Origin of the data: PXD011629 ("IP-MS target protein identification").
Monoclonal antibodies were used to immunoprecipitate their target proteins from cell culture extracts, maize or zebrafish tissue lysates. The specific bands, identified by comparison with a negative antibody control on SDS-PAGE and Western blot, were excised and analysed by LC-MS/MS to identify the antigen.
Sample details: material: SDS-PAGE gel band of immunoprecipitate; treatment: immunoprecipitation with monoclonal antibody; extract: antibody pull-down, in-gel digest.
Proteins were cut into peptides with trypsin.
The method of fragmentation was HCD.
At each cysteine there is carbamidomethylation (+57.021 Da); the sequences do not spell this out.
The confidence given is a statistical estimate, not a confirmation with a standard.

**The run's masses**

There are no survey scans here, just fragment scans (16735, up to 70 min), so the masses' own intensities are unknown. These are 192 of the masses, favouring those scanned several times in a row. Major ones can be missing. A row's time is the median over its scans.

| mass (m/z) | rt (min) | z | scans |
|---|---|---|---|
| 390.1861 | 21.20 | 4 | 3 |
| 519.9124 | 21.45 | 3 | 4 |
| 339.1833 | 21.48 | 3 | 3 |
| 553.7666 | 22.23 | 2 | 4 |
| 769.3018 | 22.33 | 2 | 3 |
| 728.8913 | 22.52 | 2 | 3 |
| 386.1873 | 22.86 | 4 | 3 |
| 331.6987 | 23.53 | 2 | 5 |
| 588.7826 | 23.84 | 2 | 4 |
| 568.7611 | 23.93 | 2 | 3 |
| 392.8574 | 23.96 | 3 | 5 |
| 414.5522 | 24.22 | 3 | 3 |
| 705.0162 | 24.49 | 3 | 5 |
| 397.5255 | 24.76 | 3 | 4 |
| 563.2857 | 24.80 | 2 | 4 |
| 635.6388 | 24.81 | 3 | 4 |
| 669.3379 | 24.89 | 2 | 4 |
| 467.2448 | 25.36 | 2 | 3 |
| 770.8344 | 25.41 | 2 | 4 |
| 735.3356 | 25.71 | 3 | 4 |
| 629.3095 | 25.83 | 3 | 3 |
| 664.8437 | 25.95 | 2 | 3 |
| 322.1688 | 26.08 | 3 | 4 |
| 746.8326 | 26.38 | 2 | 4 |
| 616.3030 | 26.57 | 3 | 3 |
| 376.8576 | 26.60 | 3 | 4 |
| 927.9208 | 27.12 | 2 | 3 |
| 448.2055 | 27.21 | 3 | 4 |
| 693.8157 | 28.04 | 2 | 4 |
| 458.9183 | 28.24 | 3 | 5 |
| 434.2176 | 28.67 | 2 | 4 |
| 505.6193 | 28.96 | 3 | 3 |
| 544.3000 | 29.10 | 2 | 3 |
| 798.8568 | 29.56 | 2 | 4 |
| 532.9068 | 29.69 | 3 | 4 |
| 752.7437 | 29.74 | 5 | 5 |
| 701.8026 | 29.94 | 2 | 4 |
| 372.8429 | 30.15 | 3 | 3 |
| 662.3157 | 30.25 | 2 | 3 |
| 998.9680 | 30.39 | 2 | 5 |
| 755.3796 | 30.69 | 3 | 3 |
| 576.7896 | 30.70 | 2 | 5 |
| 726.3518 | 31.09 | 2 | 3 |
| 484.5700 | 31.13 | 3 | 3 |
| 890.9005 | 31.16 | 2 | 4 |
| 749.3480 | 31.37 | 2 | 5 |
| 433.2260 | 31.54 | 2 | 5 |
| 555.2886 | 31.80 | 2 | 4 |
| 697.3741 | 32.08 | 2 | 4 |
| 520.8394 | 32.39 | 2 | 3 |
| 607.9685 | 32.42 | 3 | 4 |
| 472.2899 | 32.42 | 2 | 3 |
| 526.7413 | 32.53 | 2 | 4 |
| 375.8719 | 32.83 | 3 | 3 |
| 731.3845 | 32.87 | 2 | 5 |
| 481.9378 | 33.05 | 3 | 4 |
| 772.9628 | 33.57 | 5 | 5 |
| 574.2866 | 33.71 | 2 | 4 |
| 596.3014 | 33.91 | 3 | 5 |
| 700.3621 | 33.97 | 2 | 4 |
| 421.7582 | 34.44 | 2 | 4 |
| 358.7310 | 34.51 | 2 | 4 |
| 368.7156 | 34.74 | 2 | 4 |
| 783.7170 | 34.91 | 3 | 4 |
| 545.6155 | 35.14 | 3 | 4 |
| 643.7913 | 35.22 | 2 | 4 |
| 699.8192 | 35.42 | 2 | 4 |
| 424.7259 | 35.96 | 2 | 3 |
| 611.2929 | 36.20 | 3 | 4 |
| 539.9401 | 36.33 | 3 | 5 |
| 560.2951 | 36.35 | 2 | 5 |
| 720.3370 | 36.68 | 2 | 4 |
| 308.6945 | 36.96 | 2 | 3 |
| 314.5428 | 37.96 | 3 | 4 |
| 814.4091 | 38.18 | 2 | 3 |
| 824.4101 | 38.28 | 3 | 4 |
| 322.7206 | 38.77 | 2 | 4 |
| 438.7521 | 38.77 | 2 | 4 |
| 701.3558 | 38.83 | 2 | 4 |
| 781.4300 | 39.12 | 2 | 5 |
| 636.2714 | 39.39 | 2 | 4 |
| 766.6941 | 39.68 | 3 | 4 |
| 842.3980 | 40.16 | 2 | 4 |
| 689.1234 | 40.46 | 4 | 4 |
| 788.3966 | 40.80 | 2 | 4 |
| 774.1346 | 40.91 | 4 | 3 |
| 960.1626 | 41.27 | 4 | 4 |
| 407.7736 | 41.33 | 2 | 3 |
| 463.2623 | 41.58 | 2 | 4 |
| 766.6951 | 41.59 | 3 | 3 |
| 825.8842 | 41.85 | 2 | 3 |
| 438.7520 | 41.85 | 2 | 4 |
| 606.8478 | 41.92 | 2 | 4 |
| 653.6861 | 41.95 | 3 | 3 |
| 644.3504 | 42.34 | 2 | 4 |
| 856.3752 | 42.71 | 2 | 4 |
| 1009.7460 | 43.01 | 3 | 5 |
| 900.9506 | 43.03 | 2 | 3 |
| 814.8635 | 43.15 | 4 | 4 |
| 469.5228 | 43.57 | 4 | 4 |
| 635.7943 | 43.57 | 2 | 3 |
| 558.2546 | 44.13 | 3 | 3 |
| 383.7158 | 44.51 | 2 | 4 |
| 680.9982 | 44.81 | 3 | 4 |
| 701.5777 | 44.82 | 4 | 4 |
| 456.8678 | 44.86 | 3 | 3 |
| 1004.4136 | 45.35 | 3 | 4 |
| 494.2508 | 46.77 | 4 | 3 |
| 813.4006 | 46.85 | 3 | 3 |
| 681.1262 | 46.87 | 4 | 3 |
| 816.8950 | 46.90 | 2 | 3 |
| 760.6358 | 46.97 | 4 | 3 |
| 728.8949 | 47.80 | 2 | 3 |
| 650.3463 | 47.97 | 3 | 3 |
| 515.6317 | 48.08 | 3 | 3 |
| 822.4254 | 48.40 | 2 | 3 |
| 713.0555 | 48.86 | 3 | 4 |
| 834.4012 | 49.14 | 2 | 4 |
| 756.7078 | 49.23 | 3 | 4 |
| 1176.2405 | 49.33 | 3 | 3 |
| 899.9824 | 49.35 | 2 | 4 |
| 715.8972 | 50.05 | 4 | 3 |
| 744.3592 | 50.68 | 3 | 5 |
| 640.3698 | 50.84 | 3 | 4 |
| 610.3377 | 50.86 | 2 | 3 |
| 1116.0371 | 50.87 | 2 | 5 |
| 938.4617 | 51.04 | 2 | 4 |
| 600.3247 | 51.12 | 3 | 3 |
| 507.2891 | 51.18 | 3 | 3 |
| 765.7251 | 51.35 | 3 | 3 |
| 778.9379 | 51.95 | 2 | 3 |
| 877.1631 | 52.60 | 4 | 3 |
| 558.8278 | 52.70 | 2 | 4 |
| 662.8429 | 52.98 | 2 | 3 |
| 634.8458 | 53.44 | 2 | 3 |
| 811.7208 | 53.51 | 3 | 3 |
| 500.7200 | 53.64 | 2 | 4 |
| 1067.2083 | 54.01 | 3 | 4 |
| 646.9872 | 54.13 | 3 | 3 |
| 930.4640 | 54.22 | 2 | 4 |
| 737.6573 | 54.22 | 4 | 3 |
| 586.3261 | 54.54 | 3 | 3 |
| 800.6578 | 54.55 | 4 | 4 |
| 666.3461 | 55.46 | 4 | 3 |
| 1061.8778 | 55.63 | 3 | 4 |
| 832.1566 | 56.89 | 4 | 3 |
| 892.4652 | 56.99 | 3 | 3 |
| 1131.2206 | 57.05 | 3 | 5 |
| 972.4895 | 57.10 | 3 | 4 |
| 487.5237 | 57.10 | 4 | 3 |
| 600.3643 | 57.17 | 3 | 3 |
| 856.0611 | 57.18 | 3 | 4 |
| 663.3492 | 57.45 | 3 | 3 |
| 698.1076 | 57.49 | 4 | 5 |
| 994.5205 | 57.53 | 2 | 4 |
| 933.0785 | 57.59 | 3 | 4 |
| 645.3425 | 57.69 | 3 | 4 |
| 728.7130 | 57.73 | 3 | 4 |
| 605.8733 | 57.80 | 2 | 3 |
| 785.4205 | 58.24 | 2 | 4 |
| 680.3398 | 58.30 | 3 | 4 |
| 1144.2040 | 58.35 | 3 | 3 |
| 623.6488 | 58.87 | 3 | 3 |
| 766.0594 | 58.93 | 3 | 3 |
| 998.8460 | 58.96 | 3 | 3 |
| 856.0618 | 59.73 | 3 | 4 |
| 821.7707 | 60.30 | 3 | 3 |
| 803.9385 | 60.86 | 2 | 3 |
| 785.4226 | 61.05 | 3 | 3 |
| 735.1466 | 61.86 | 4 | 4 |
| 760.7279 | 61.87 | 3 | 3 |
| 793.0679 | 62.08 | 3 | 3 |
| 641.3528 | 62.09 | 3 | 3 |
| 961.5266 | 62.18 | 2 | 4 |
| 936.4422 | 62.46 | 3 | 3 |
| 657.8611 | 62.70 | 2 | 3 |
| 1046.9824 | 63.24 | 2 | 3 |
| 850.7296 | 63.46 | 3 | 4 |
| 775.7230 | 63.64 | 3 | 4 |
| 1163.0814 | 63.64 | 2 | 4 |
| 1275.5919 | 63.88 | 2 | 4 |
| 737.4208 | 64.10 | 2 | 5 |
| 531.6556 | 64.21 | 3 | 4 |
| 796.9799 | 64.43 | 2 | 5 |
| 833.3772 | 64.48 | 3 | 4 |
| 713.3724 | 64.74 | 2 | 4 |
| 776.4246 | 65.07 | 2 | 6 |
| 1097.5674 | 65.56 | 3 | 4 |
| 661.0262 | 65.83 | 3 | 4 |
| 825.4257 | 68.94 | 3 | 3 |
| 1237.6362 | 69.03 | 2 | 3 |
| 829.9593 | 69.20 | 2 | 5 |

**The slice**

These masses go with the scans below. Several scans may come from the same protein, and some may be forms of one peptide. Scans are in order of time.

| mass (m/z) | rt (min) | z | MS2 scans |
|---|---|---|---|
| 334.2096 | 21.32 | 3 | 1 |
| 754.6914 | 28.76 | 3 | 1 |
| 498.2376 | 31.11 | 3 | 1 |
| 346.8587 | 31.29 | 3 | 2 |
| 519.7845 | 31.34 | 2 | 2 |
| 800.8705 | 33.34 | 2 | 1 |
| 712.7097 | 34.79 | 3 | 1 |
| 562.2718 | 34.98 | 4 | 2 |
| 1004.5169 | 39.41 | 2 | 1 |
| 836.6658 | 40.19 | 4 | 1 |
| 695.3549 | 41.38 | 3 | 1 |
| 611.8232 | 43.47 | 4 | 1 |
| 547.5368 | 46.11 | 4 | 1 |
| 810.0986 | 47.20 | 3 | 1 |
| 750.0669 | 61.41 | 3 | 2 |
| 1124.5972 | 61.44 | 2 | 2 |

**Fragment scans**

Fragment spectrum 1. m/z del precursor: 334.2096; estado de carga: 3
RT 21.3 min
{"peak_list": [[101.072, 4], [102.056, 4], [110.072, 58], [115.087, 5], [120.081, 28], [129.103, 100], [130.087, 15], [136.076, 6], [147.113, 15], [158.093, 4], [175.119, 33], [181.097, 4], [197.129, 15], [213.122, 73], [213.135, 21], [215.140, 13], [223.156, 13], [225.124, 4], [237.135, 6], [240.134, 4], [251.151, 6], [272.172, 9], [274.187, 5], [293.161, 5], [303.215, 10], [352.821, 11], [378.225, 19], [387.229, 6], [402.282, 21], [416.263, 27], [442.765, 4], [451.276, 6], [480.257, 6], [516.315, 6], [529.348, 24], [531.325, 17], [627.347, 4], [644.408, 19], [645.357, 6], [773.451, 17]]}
Candidates, best first:
1. VKELEVRK (0.99)
From: NADH dehydrogenase [ubiquinone] 1 beta subcomplex subunit 5, mitochondrial (NDUFB5, O43674, Homo sapiens)
Peaks accounted for:
immonium E: 102.056
y1-H2O: 129.103
y1-NH3: 130.087
y1: 147.113
y2: 303.215
y6-H2O++: 378.225
y6++: 387.229
y3: 402.282
y7-NH3++: 442.765
y7++: 451.276
y4: 531.325
y5: 644.408
y6: 773.451

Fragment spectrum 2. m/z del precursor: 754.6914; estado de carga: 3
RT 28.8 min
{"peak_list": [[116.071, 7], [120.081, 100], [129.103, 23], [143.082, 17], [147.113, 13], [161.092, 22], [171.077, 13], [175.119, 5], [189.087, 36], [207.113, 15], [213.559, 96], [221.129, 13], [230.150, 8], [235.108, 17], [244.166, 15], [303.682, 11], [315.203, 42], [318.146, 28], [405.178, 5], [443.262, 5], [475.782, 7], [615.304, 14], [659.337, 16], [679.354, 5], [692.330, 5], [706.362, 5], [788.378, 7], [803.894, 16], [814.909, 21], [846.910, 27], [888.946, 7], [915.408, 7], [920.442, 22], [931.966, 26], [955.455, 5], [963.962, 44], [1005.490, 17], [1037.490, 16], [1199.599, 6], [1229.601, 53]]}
Candidates, best first:
1. STFSFSM[Oxidation]TKPSEKESEQPAK (0.99)
From: Nuclear pore complex protein Nup153 (NUP153, P49790, Homo sapiens)
Peaks accounted for:
immonium F: 120.081
y1-H2O: 129.103
y1: 147.113
a2: 161.092
b2-H2O: 171.077
b2: 189.087
int. FS-CO: 207.113
int. TK: 230.150
int. FS: 235.108
y3: 315.203
b3-H2O: 318.146
b4-H2O: 405.178
y4: 443.262
y11++: 615.304
y6: 659.337
y12++: 679.354
y7: 788.378
y15-CH4SO++: 814.909
y15++: 846.910
y16++: 920.442
y17-CH4SO++: 931.966
y17-NH3++: 955.455
y17++: 963.962
y18-CH4SO++: 1005.490
y18++: 1037.490
y11: 1229.601

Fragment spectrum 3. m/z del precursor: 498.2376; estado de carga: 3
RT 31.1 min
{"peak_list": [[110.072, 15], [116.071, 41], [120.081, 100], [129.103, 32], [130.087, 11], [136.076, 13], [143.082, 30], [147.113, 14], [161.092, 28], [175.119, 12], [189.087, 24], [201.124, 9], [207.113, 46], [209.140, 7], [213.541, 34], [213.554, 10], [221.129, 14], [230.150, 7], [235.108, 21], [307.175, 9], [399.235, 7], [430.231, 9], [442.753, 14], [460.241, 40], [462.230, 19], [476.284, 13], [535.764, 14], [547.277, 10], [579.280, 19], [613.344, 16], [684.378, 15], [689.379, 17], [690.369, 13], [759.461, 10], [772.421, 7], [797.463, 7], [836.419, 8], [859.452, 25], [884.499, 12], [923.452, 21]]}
Relative to scan 2, the neutral mass is about 769.36 Da lighter. The peaks in common include that scan's b2 and y1. Shifted by that mass, divided by the ion's charge: that scan's y11 to 460.241 (y4 here), y15++ to 462.230 (y8++ here), y16++ to 535.764 (y9++ here), y17++ to 579.280 (y10++ here).
Candidates, best first:
1. STFSFSM[Oxidation]TKPSEK (0.99)
From: Nuclear pore complex protein Nup153 (NUP153, P49790, Homo sapiens)
Peaks accounted for:
immonium F: 120.081
y1-H2O: 129.103
y1-NH3: 130.087
y1: 147.113
a2: 161.092
b2: 189.087
int. FS-CO: 207.113
int. TK: 230.150
int. FS: 235.108
y8-CH4SO++: 430.231
y4: 460.241
y8++: 462.230
y9++: 535.764
y10-CH4SO++: 547.277
y10++: 579.280
y6: 689.379
y7-CH4SO: 772.421
y7: 836.419
y8-CH4SO: 859.452
y8: 923.452

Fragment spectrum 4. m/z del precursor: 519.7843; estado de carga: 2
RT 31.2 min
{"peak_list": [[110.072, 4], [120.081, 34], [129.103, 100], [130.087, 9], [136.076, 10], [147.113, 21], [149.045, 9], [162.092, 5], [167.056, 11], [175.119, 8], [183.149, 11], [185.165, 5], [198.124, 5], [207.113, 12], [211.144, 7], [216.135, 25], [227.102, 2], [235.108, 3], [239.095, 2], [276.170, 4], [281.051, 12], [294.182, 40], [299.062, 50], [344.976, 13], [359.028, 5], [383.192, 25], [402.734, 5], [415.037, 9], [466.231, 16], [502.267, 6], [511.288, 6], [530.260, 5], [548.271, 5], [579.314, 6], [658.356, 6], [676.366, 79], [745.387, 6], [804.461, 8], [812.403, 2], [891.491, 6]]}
Candidates, best first:
1. FSKPIGDFK (0.99)
From: Nuclear pore complex protein Nup153 (NUP153, P49790, Homo sapiens)
Peaks accounted for:
immonium F: 120.081
y1-H2O: 129.103
y1-NH3: 130.087
y1: 147.113
int. PI-CO: 183.149
int. SK-H2O: 198.124
a2: 207.113
int. PI: 211.144
int. SK: 216.135
b2: 235.108
y2-H2O: 276.170
y2: 294.182
int. PIGD: 383.192
y7++: 402.734
y4: 466.231
int. PIGDF: 530.260
y5: 579.314
y6-H2O: 658.356
y6: 676.366
b7: 745.387
y7: 804.461
y8: 891.491

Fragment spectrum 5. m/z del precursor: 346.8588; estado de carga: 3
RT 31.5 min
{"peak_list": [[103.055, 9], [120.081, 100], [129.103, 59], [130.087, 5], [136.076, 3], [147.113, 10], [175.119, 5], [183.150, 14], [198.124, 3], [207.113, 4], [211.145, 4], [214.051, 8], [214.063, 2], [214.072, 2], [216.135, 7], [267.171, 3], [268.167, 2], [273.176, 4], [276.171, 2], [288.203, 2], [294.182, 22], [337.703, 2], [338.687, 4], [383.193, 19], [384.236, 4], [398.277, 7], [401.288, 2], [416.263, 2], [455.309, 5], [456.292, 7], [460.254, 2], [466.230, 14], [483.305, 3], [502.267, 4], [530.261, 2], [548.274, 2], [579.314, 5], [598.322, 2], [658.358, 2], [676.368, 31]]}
Same neutral mass as scan 4, in a different charge state and at about the same time. Recurring here: that scan's y1, y2, y4, y5 and y6.
Candidates, best first:
1. FSKPIGDFK (0.99)
From: Nuclear pore complex protein Nup153 (NUP153, P49790, Homo sapiens)
Peaks accounted for:
immonium F: 120.081
y1-H2O: 129.103
y1-NH3: 130.087
y1: 147.113
int. PI-CO: 183.150
int. SK-H2O: 198.124
a2: 207.113
int. PI: 211.145
int. SK: 216.135
int. PIG: 268.167
y2-H2O: 276.171
y2: 294.182
y6++: 338.687
int. PIGD: 383.193
b4: 460.254
y4: 466.230
int. PIGDF: 530.261
y5: 579.314
y6-H2O: 658.358
y6: 676.368

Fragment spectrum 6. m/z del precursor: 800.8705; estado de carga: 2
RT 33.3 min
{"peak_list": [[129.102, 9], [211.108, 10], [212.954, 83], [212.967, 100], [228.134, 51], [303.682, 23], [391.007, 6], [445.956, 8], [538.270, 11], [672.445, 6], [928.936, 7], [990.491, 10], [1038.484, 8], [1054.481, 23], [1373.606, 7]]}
Candidates, best first:
1. VQMTSPSSTGSPM[Oxidation]FK (0.60)
From: Nuclear pore complex protein Nup153 (NUP153, P49790, Homo sapiens), if the peptide is right
Peaks accounted for:
y1-H2O: 129.102
b2-NH3: 211.108
b2: 228.134
y4: 538.270
y10-CH4SO: 990.491
y10: 1054.481
y13: 1373.606

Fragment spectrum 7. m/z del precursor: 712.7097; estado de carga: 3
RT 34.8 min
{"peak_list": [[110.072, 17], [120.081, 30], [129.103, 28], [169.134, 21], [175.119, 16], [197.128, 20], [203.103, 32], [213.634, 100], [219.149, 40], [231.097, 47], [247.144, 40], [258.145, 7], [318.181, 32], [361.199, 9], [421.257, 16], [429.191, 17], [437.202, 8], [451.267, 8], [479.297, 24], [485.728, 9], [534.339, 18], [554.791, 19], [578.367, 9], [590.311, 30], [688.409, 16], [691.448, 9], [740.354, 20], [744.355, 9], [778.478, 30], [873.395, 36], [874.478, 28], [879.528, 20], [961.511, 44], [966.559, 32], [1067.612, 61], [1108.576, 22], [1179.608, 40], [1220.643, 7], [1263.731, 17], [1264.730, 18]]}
Candidates, best first:
1. TEEKQQEPVTSTSLVFGKK (0.99)
From: Nuclear pore complex protein Nup153 (NUP153, P49790, Homo sapiens)
Peaks accounted for:
immonium F: 120.081
y1-H2O: 129.103
a2: 203.103
b2: 231.097
b7++: 437.202
y4: 479.297
b8++: 485.728
y5: 578.367
y6: 691.448
b6: 744.355
y7: 778.478
b7: 873.395
y8: 879.528
y9: 966.559
y10: 1067.612
y12: 1263.731
y12 13C: 1264.730

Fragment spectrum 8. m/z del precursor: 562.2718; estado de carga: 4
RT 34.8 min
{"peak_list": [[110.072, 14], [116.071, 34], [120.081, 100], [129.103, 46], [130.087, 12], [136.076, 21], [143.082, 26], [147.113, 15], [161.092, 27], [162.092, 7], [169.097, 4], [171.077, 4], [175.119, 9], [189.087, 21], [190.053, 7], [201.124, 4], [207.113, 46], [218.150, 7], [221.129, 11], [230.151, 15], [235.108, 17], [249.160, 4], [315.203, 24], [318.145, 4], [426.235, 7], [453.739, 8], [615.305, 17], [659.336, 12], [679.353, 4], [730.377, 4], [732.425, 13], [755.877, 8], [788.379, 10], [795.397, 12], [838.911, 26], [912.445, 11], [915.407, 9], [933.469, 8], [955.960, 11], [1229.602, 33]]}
Against scan 2, this peptide measures about 15.99 Da lighter. Recurring here: that scan's b2, y1, y3, y6, y7, y11, y11++ and y12++. Shifted by that mass, divided by the ion's charge: that scan's y15++ to 838.911, y16++ to 912.445, y17++ to 955.960.
Candidates, best first:
1. STFSFSMTKPSEKESEQPAK (0.99)
From: Nuclear pore complex protein Nup153 (NUP153, P49790, Homo sapiens)
Peaks accounted for:
immonium F: 120.081
y1-H2O: 129.103
y1-NH3: 130.087
y1: 147.113
a2: 161.092
int. PA: 169.097
b2-H2O: 171.077
b2: 189.087
y2-NH3: 201.124
int. FS-CO: 207.113
y2: 218.150
int. TK: 230.151
int. FS: 235.108
y3: 315.203
b3-H2O: 318.145
y4-NH3: 426.235
y11++: 615.305
y6: 659.336
y12++: 679.353
y7: 788.379
y14++: 795.397
y15++: 838.911
y16++: 912.445
y17++: 955.960
y11: 1229.602

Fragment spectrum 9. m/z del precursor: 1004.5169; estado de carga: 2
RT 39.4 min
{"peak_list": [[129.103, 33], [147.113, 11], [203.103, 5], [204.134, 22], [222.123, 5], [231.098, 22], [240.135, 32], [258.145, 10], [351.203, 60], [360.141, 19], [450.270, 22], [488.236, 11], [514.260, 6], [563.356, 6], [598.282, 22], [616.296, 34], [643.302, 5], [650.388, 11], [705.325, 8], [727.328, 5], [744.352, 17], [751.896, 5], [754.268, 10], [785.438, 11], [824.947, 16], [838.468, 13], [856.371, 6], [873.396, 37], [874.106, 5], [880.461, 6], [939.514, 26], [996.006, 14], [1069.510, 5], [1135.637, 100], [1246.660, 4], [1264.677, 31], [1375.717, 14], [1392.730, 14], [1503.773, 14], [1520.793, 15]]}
Against scan 7, the neutral mass is about 128.09 Da lighter. Recurring here: that scan's b2, b6 and b7. Shifted by that mass: that scan's y4 to 351.203 (y3 here), y5 to 450.270 (y4 here), y6 to 563.356 (y5 here), y7 to 650.388 (y6 here), y9 to 838.468 (y8 here).
Candidates, best first:
1. TEEKQQEPVTSTSLVFGK (0.99)
From: Nuclear pore complex protein Nup153 (NUP153, P49790, Homo sapiens)
Peaks accounted for:
y1-H2O: 129.103
y1: 147.113
a2: 203.103
y2: 204.134
b2: 231.098
int. EK-H2O: 240.135
int. EK: 258.145
y3: 351.203
b3: 360.141
y4: 450.270
b4: 488.236
int. EKQQ: 514.260
y5: 563.356
b5-H2O: 598.282
b5: 616.296
y6: 650.388
b6-NH3: 727.328
b6: 744.352
y14-H2O++: 751.896
y15++: 824.947
y8: 838.468
b7-NH3: 856.371
b7: 873.396
y16-H2O++: 880.461
y9: 939.514
precursor-NH3++: 996.006
b9: 1069.510
y11: 1135.637
y12-H2O: 1246.660
y12: 1264.677
y13-NH3: 1375.717
y13: 1392.730
y14-NH3: 1503.773
y14: 1520.793

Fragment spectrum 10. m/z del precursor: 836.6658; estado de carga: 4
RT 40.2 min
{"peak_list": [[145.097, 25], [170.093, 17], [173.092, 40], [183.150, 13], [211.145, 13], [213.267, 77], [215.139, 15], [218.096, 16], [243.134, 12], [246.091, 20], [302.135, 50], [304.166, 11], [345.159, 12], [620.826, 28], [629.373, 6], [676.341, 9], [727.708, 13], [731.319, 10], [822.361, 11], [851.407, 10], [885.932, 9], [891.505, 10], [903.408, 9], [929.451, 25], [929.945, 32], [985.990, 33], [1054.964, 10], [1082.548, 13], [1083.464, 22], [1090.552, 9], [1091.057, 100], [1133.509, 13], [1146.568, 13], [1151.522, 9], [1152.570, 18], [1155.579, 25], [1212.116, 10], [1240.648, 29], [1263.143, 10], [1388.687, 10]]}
Candidates, best first:
1. TAELSGSSSTLEPIISSSAHHVTTVNSTNCKK (0.90)
From: Nuclear pore complex protein Nup153 (NUP153, P49790, Homo sapiens)
Peaks accounted for:
a2: 145.097
b2: 173.092
int. PI-CO: 183.150
int. PI: 211.145
int. TL: 215.139
int. EL: 243.134
b3: 302.135
y20+++: 727.708
y7: 851.407
y16++: 885.932
b10-H2O: 903.408
y17++: 929.451
y17++ 13C: 929.945
y18++: 985.990
y20-NH3++: 1082.548
y20++: 1091.057
y21-H2O++: 1146.568
y10: 1152.570
y21++: 1155.579
y22++: 1212.116
y12: 1388.687

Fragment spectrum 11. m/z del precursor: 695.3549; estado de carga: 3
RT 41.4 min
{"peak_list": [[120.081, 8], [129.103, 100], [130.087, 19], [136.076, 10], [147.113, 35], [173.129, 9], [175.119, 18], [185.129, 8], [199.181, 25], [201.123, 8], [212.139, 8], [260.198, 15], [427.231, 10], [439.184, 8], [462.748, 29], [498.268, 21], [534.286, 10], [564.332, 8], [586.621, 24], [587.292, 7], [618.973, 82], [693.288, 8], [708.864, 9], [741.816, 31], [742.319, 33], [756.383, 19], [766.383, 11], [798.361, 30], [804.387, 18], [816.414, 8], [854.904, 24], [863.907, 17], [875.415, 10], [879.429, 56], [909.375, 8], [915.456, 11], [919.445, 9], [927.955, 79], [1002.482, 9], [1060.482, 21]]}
Candidates, best first:
1. KTPPEDCEGPFRPAEILK (0.90)
From: Nuclear pore complex protein Nup153 (NUP153, P49790, Homo sapiens)
Peaks accounted for:
immonium F: 120.081
y1-H2O: 129.103
y1-NH3: 130.087
y1: 147.113
b2-H2O: 212.139
y2: 260.198
int. PPED: 439.184
y10++: 564.332
y15+++: 586.621
y16+++: 618.973
y12++: 708.864
y13++: 766.383
y15++: 879.429
y16-NH3++: 919.445
y16++: 927.955

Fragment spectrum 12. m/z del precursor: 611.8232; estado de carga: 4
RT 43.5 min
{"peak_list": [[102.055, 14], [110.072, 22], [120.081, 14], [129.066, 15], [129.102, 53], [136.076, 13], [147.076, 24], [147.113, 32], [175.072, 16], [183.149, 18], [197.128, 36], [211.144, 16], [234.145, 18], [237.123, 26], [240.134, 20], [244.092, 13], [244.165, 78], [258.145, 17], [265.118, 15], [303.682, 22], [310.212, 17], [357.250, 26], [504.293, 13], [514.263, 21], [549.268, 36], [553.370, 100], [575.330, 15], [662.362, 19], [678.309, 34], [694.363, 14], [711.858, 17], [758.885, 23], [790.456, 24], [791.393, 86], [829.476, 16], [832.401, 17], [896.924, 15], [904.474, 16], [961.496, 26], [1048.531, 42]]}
Candidates, best first:
1. TRFVASKPLEEEEM[Oxidation]EVPVLPK (0.99)
From: Nuclear pore complex protein Nup153 (NUP153, P49790, Homo sapiens)
Peaks accounted for:
immonium E: 102.055
immonium F: 120.081
y1-H2O: 129.102
y1: 147.113
int. VAS-H2O: 240.134
y2: 244.165
int. VAS: 258.145
int. PVL: 310.212
y3: 357.250
b4: 504.293
y5: 553.370
b5: 575.330
b6: 662.362
b12++: 694.363
b13++: 758.885
b7: 790.456
b14++: 832.401
b15++: 896.924

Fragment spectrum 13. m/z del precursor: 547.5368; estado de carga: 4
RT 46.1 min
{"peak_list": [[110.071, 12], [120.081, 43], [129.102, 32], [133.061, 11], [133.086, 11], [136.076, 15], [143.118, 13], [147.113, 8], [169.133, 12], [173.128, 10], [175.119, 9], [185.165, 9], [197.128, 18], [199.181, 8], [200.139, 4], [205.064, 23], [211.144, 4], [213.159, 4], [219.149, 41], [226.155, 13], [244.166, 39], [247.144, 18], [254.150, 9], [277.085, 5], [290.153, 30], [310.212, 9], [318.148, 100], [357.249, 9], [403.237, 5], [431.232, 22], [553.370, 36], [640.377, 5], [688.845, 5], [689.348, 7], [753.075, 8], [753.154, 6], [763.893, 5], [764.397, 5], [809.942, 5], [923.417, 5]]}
Against scan 12, this peptide measures about 257.15 Da lighter. Shared peaks include scan 12's y1, y2, y3 and y5. Shifted by that mass: scan 12's b4 to 247.144 (b2 here).
Candidates, best first:
1. FVASKPLEEEEM[Oxidation]EVPVLPK (0.90)
From: Nuclear pore complex protein Nup153 (NUP153, P49790, Homo sapiens)
Peaks accounted for:
immonium F: 120.081
y1-H2O: 129.102
y1: 147.113
a2: 219.149
y2-H2O: 226.155
y2: 244.166
b2: 247.144
int. PVL: 310.212
y3: 357.249
y5: 553.370

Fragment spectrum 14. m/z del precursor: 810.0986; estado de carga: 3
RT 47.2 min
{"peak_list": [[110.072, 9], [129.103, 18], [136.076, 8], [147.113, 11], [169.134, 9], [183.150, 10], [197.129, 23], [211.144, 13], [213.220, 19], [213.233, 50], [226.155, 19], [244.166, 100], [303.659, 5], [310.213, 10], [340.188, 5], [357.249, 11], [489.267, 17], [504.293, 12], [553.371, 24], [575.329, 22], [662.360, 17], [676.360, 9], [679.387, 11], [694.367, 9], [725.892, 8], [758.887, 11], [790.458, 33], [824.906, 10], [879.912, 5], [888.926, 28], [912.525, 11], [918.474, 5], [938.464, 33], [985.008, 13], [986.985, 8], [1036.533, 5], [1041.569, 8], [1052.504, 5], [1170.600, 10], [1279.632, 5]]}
Relative to scan 12, this peptide measures about 15.99 Da lighter. Recurring here: that scan's b6, b7, b12++, b13++, y1, y2, y3 and y5. Shifted by that mass, divided by the ion's charge: that scan's b15++ to 888.926.
Candidates, best first:
1. TRFVASKPLEEEEMEVPVLPK (0.99)
From: Nuclear pore complex protein Nup153 (NUP153, P49790, Homo sapiens)
Peaks accounted for:
y1-H2O: 129.103
y1: 147.113
int. VP-CO: 169.134
int. PL-CO: 183.150
int. VP: 197.129
int. PL: 211.144
y2-H2O: 226.155
y2: 244.166
int. PVL: 310.213
int. PLE: 340.188
y3: 357.249
b4: 504.293
y5: 553.371
b5: 575.329
b6: 662.360
b12++: 694.367
b13++: 758.887
b7: 790.458
b15++: 888.926
y8: 912.525
y16-H2O++: 918.474
b16++: 938.464
b17++: 986.985
y9: 1041.569
y10: 1170.600

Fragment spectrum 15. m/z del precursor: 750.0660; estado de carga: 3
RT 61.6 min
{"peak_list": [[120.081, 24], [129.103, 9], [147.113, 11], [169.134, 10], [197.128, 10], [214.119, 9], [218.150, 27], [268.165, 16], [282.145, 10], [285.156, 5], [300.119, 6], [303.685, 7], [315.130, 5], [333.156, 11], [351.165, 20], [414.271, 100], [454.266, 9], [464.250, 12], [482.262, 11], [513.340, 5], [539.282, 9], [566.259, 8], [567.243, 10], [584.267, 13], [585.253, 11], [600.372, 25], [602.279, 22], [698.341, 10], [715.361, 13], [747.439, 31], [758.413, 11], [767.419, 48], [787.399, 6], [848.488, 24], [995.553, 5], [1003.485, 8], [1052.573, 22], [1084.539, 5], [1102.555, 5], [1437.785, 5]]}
Candidates, best first:
1. STEANVLPPSSIGFTFSVPVAK (0.99)
From: Nuclear pore complex protein Nup153 (NUP153, P49790, Homo sapiens)
Peaks accounted for:
immonium F: 120.081
y1-H2O: 129.103
y1: 147.113
int. VP-CO: 169.134
int. VP: 197.128
int. NV: 214.119
y2: 218.150
int. PVA: 268.165
int. PPS: 282.145
int. ANV: 285.156
b3-H2O: 300.119
int. EAN: 315.130
y4: 414.271
int. PPSSI: 482.262
y5: 513.340
int. PPSSIG: 539.282
b6-H2O: 584.267
b6-NH3: 585.253
y6: 600.372
b6: 602.279
b7-NH3: 698.341
b7: 715.361
y7: 747.439
y15-H2O++: 758.413
y15++: 767.419
y8: 848.488
y9: 995.553
y10: 1052.573

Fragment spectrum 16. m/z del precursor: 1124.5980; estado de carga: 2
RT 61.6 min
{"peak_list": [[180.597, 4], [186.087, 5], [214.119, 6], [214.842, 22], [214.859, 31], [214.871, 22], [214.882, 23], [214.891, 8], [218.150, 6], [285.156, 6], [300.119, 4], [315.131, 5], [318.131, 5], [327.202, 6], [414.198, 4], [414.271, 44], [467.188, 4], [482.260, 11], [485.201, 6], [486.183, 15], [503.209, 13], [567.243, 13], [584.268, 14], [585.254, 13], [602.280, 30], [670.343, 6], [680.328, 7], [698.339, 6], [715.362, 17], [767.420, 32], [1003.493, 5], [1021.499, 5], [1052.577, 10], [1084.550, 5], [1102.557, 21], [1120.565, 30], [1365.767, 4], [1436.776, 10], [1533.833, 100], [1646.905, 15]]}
The same neutral mass as scan 15, in a different charge state and at about the same time. Shared peaks include scan 15's b6, b7, y2, y4, y10 and y15++.
Candidates, best first:
1. STEANVLPPSSIGFTFSVPVAK (0.90)
From: Nuclear pore complex protein Nup153 (NUP153, P49790, Homo sapiens)
Peaks accounted for:
int. AN: 186.087
int. NV: 214.119
y2: 218.150
int. ANV: 285.156
b3-H2O: 300.119
int. EAN: 315.131
b3: 318.131
int. NVL: 327.202
int. EANV: 414.198
y4: 414.271
int. PPSSI: 482.260
b5-H2O: 485.201
b5-NH3: 486.183
b5: 503.209
b6-H2O: 584.268
b6-NH3: 585.254
b6: 602.280
b7-NH3: 698.339
b7: 715.362
y15++: 767.420
y10: 1052.577
y14: 1436.776
y15: 1533.833
y16: 1646.905

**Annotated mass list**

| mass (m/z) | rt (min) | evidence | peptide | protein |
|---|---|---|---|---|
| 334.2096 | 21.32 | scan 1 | VKELEVRK | NDUFB5 |
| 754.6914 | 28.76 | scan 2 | STFSFSM[Oxidation]TKPSEKESEQPAK | NUP153 |
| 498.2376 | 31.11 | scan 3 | STFSFSM[Oxidation]TKPSEK | NUP153 |
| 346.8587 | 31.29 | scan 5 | FSKPIGDFK | NUP153 |
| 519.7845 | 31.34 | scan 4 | FSKPIGDFK | NUP153 |
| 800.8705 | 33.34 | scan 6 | VQMTSPSSTGSPM[Oxidation]FK (uncertain) | NUP153, if the peptide is right |
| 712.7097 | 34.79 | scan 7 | TEEKQQEPVTSTSLVFGKK | NUP153 |
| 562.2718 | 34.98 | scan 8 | STFSFSMTKPSEKESEQPAK | NUP153 |
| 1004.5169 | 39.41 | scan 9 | TEEKQQEPVTSTSLVFGK | NUP153 |
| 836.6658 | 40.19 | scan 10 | TAELSGSSSTLEPIISSSAHHVTTVNSTNCKK | NUP153 |
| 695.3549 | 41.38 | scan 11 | KTPPEDCEGPFRPAEILK | NUP153 |
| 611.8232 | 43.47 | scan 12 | TRFVASKPLEEEEM[Oxidation]EVPVLPK | NUP153 |
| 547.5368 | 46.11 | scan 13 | FVASKPLEEEEM[Oxidation]EVPVLPK | NUP153 |
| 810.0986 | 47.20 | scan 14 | TRFVASKPLEEEEMEVPVLPK | NUP153 |
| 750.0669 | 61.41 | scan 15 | STEANVLPPSSIGFTFSVPVAK | NUP153 |
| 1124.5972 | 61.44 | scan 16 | STEANVLPPSSIGFTFSVPVAK | NUP153 |

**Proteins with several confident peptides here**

- Scans 2, 3, 4, 5, 7, 8, 9, 10, 11, 12, 13, 14, 15 and 16: 10 peptides of Nuclear pore complex protein Nup153 (NUP153, P49790, Homo sapiens). These scans cover residues 454-474, 534-604, 952-960, 1103-1121 and 1149-1168 of its 1475 residues. Scan 6 may belong here too.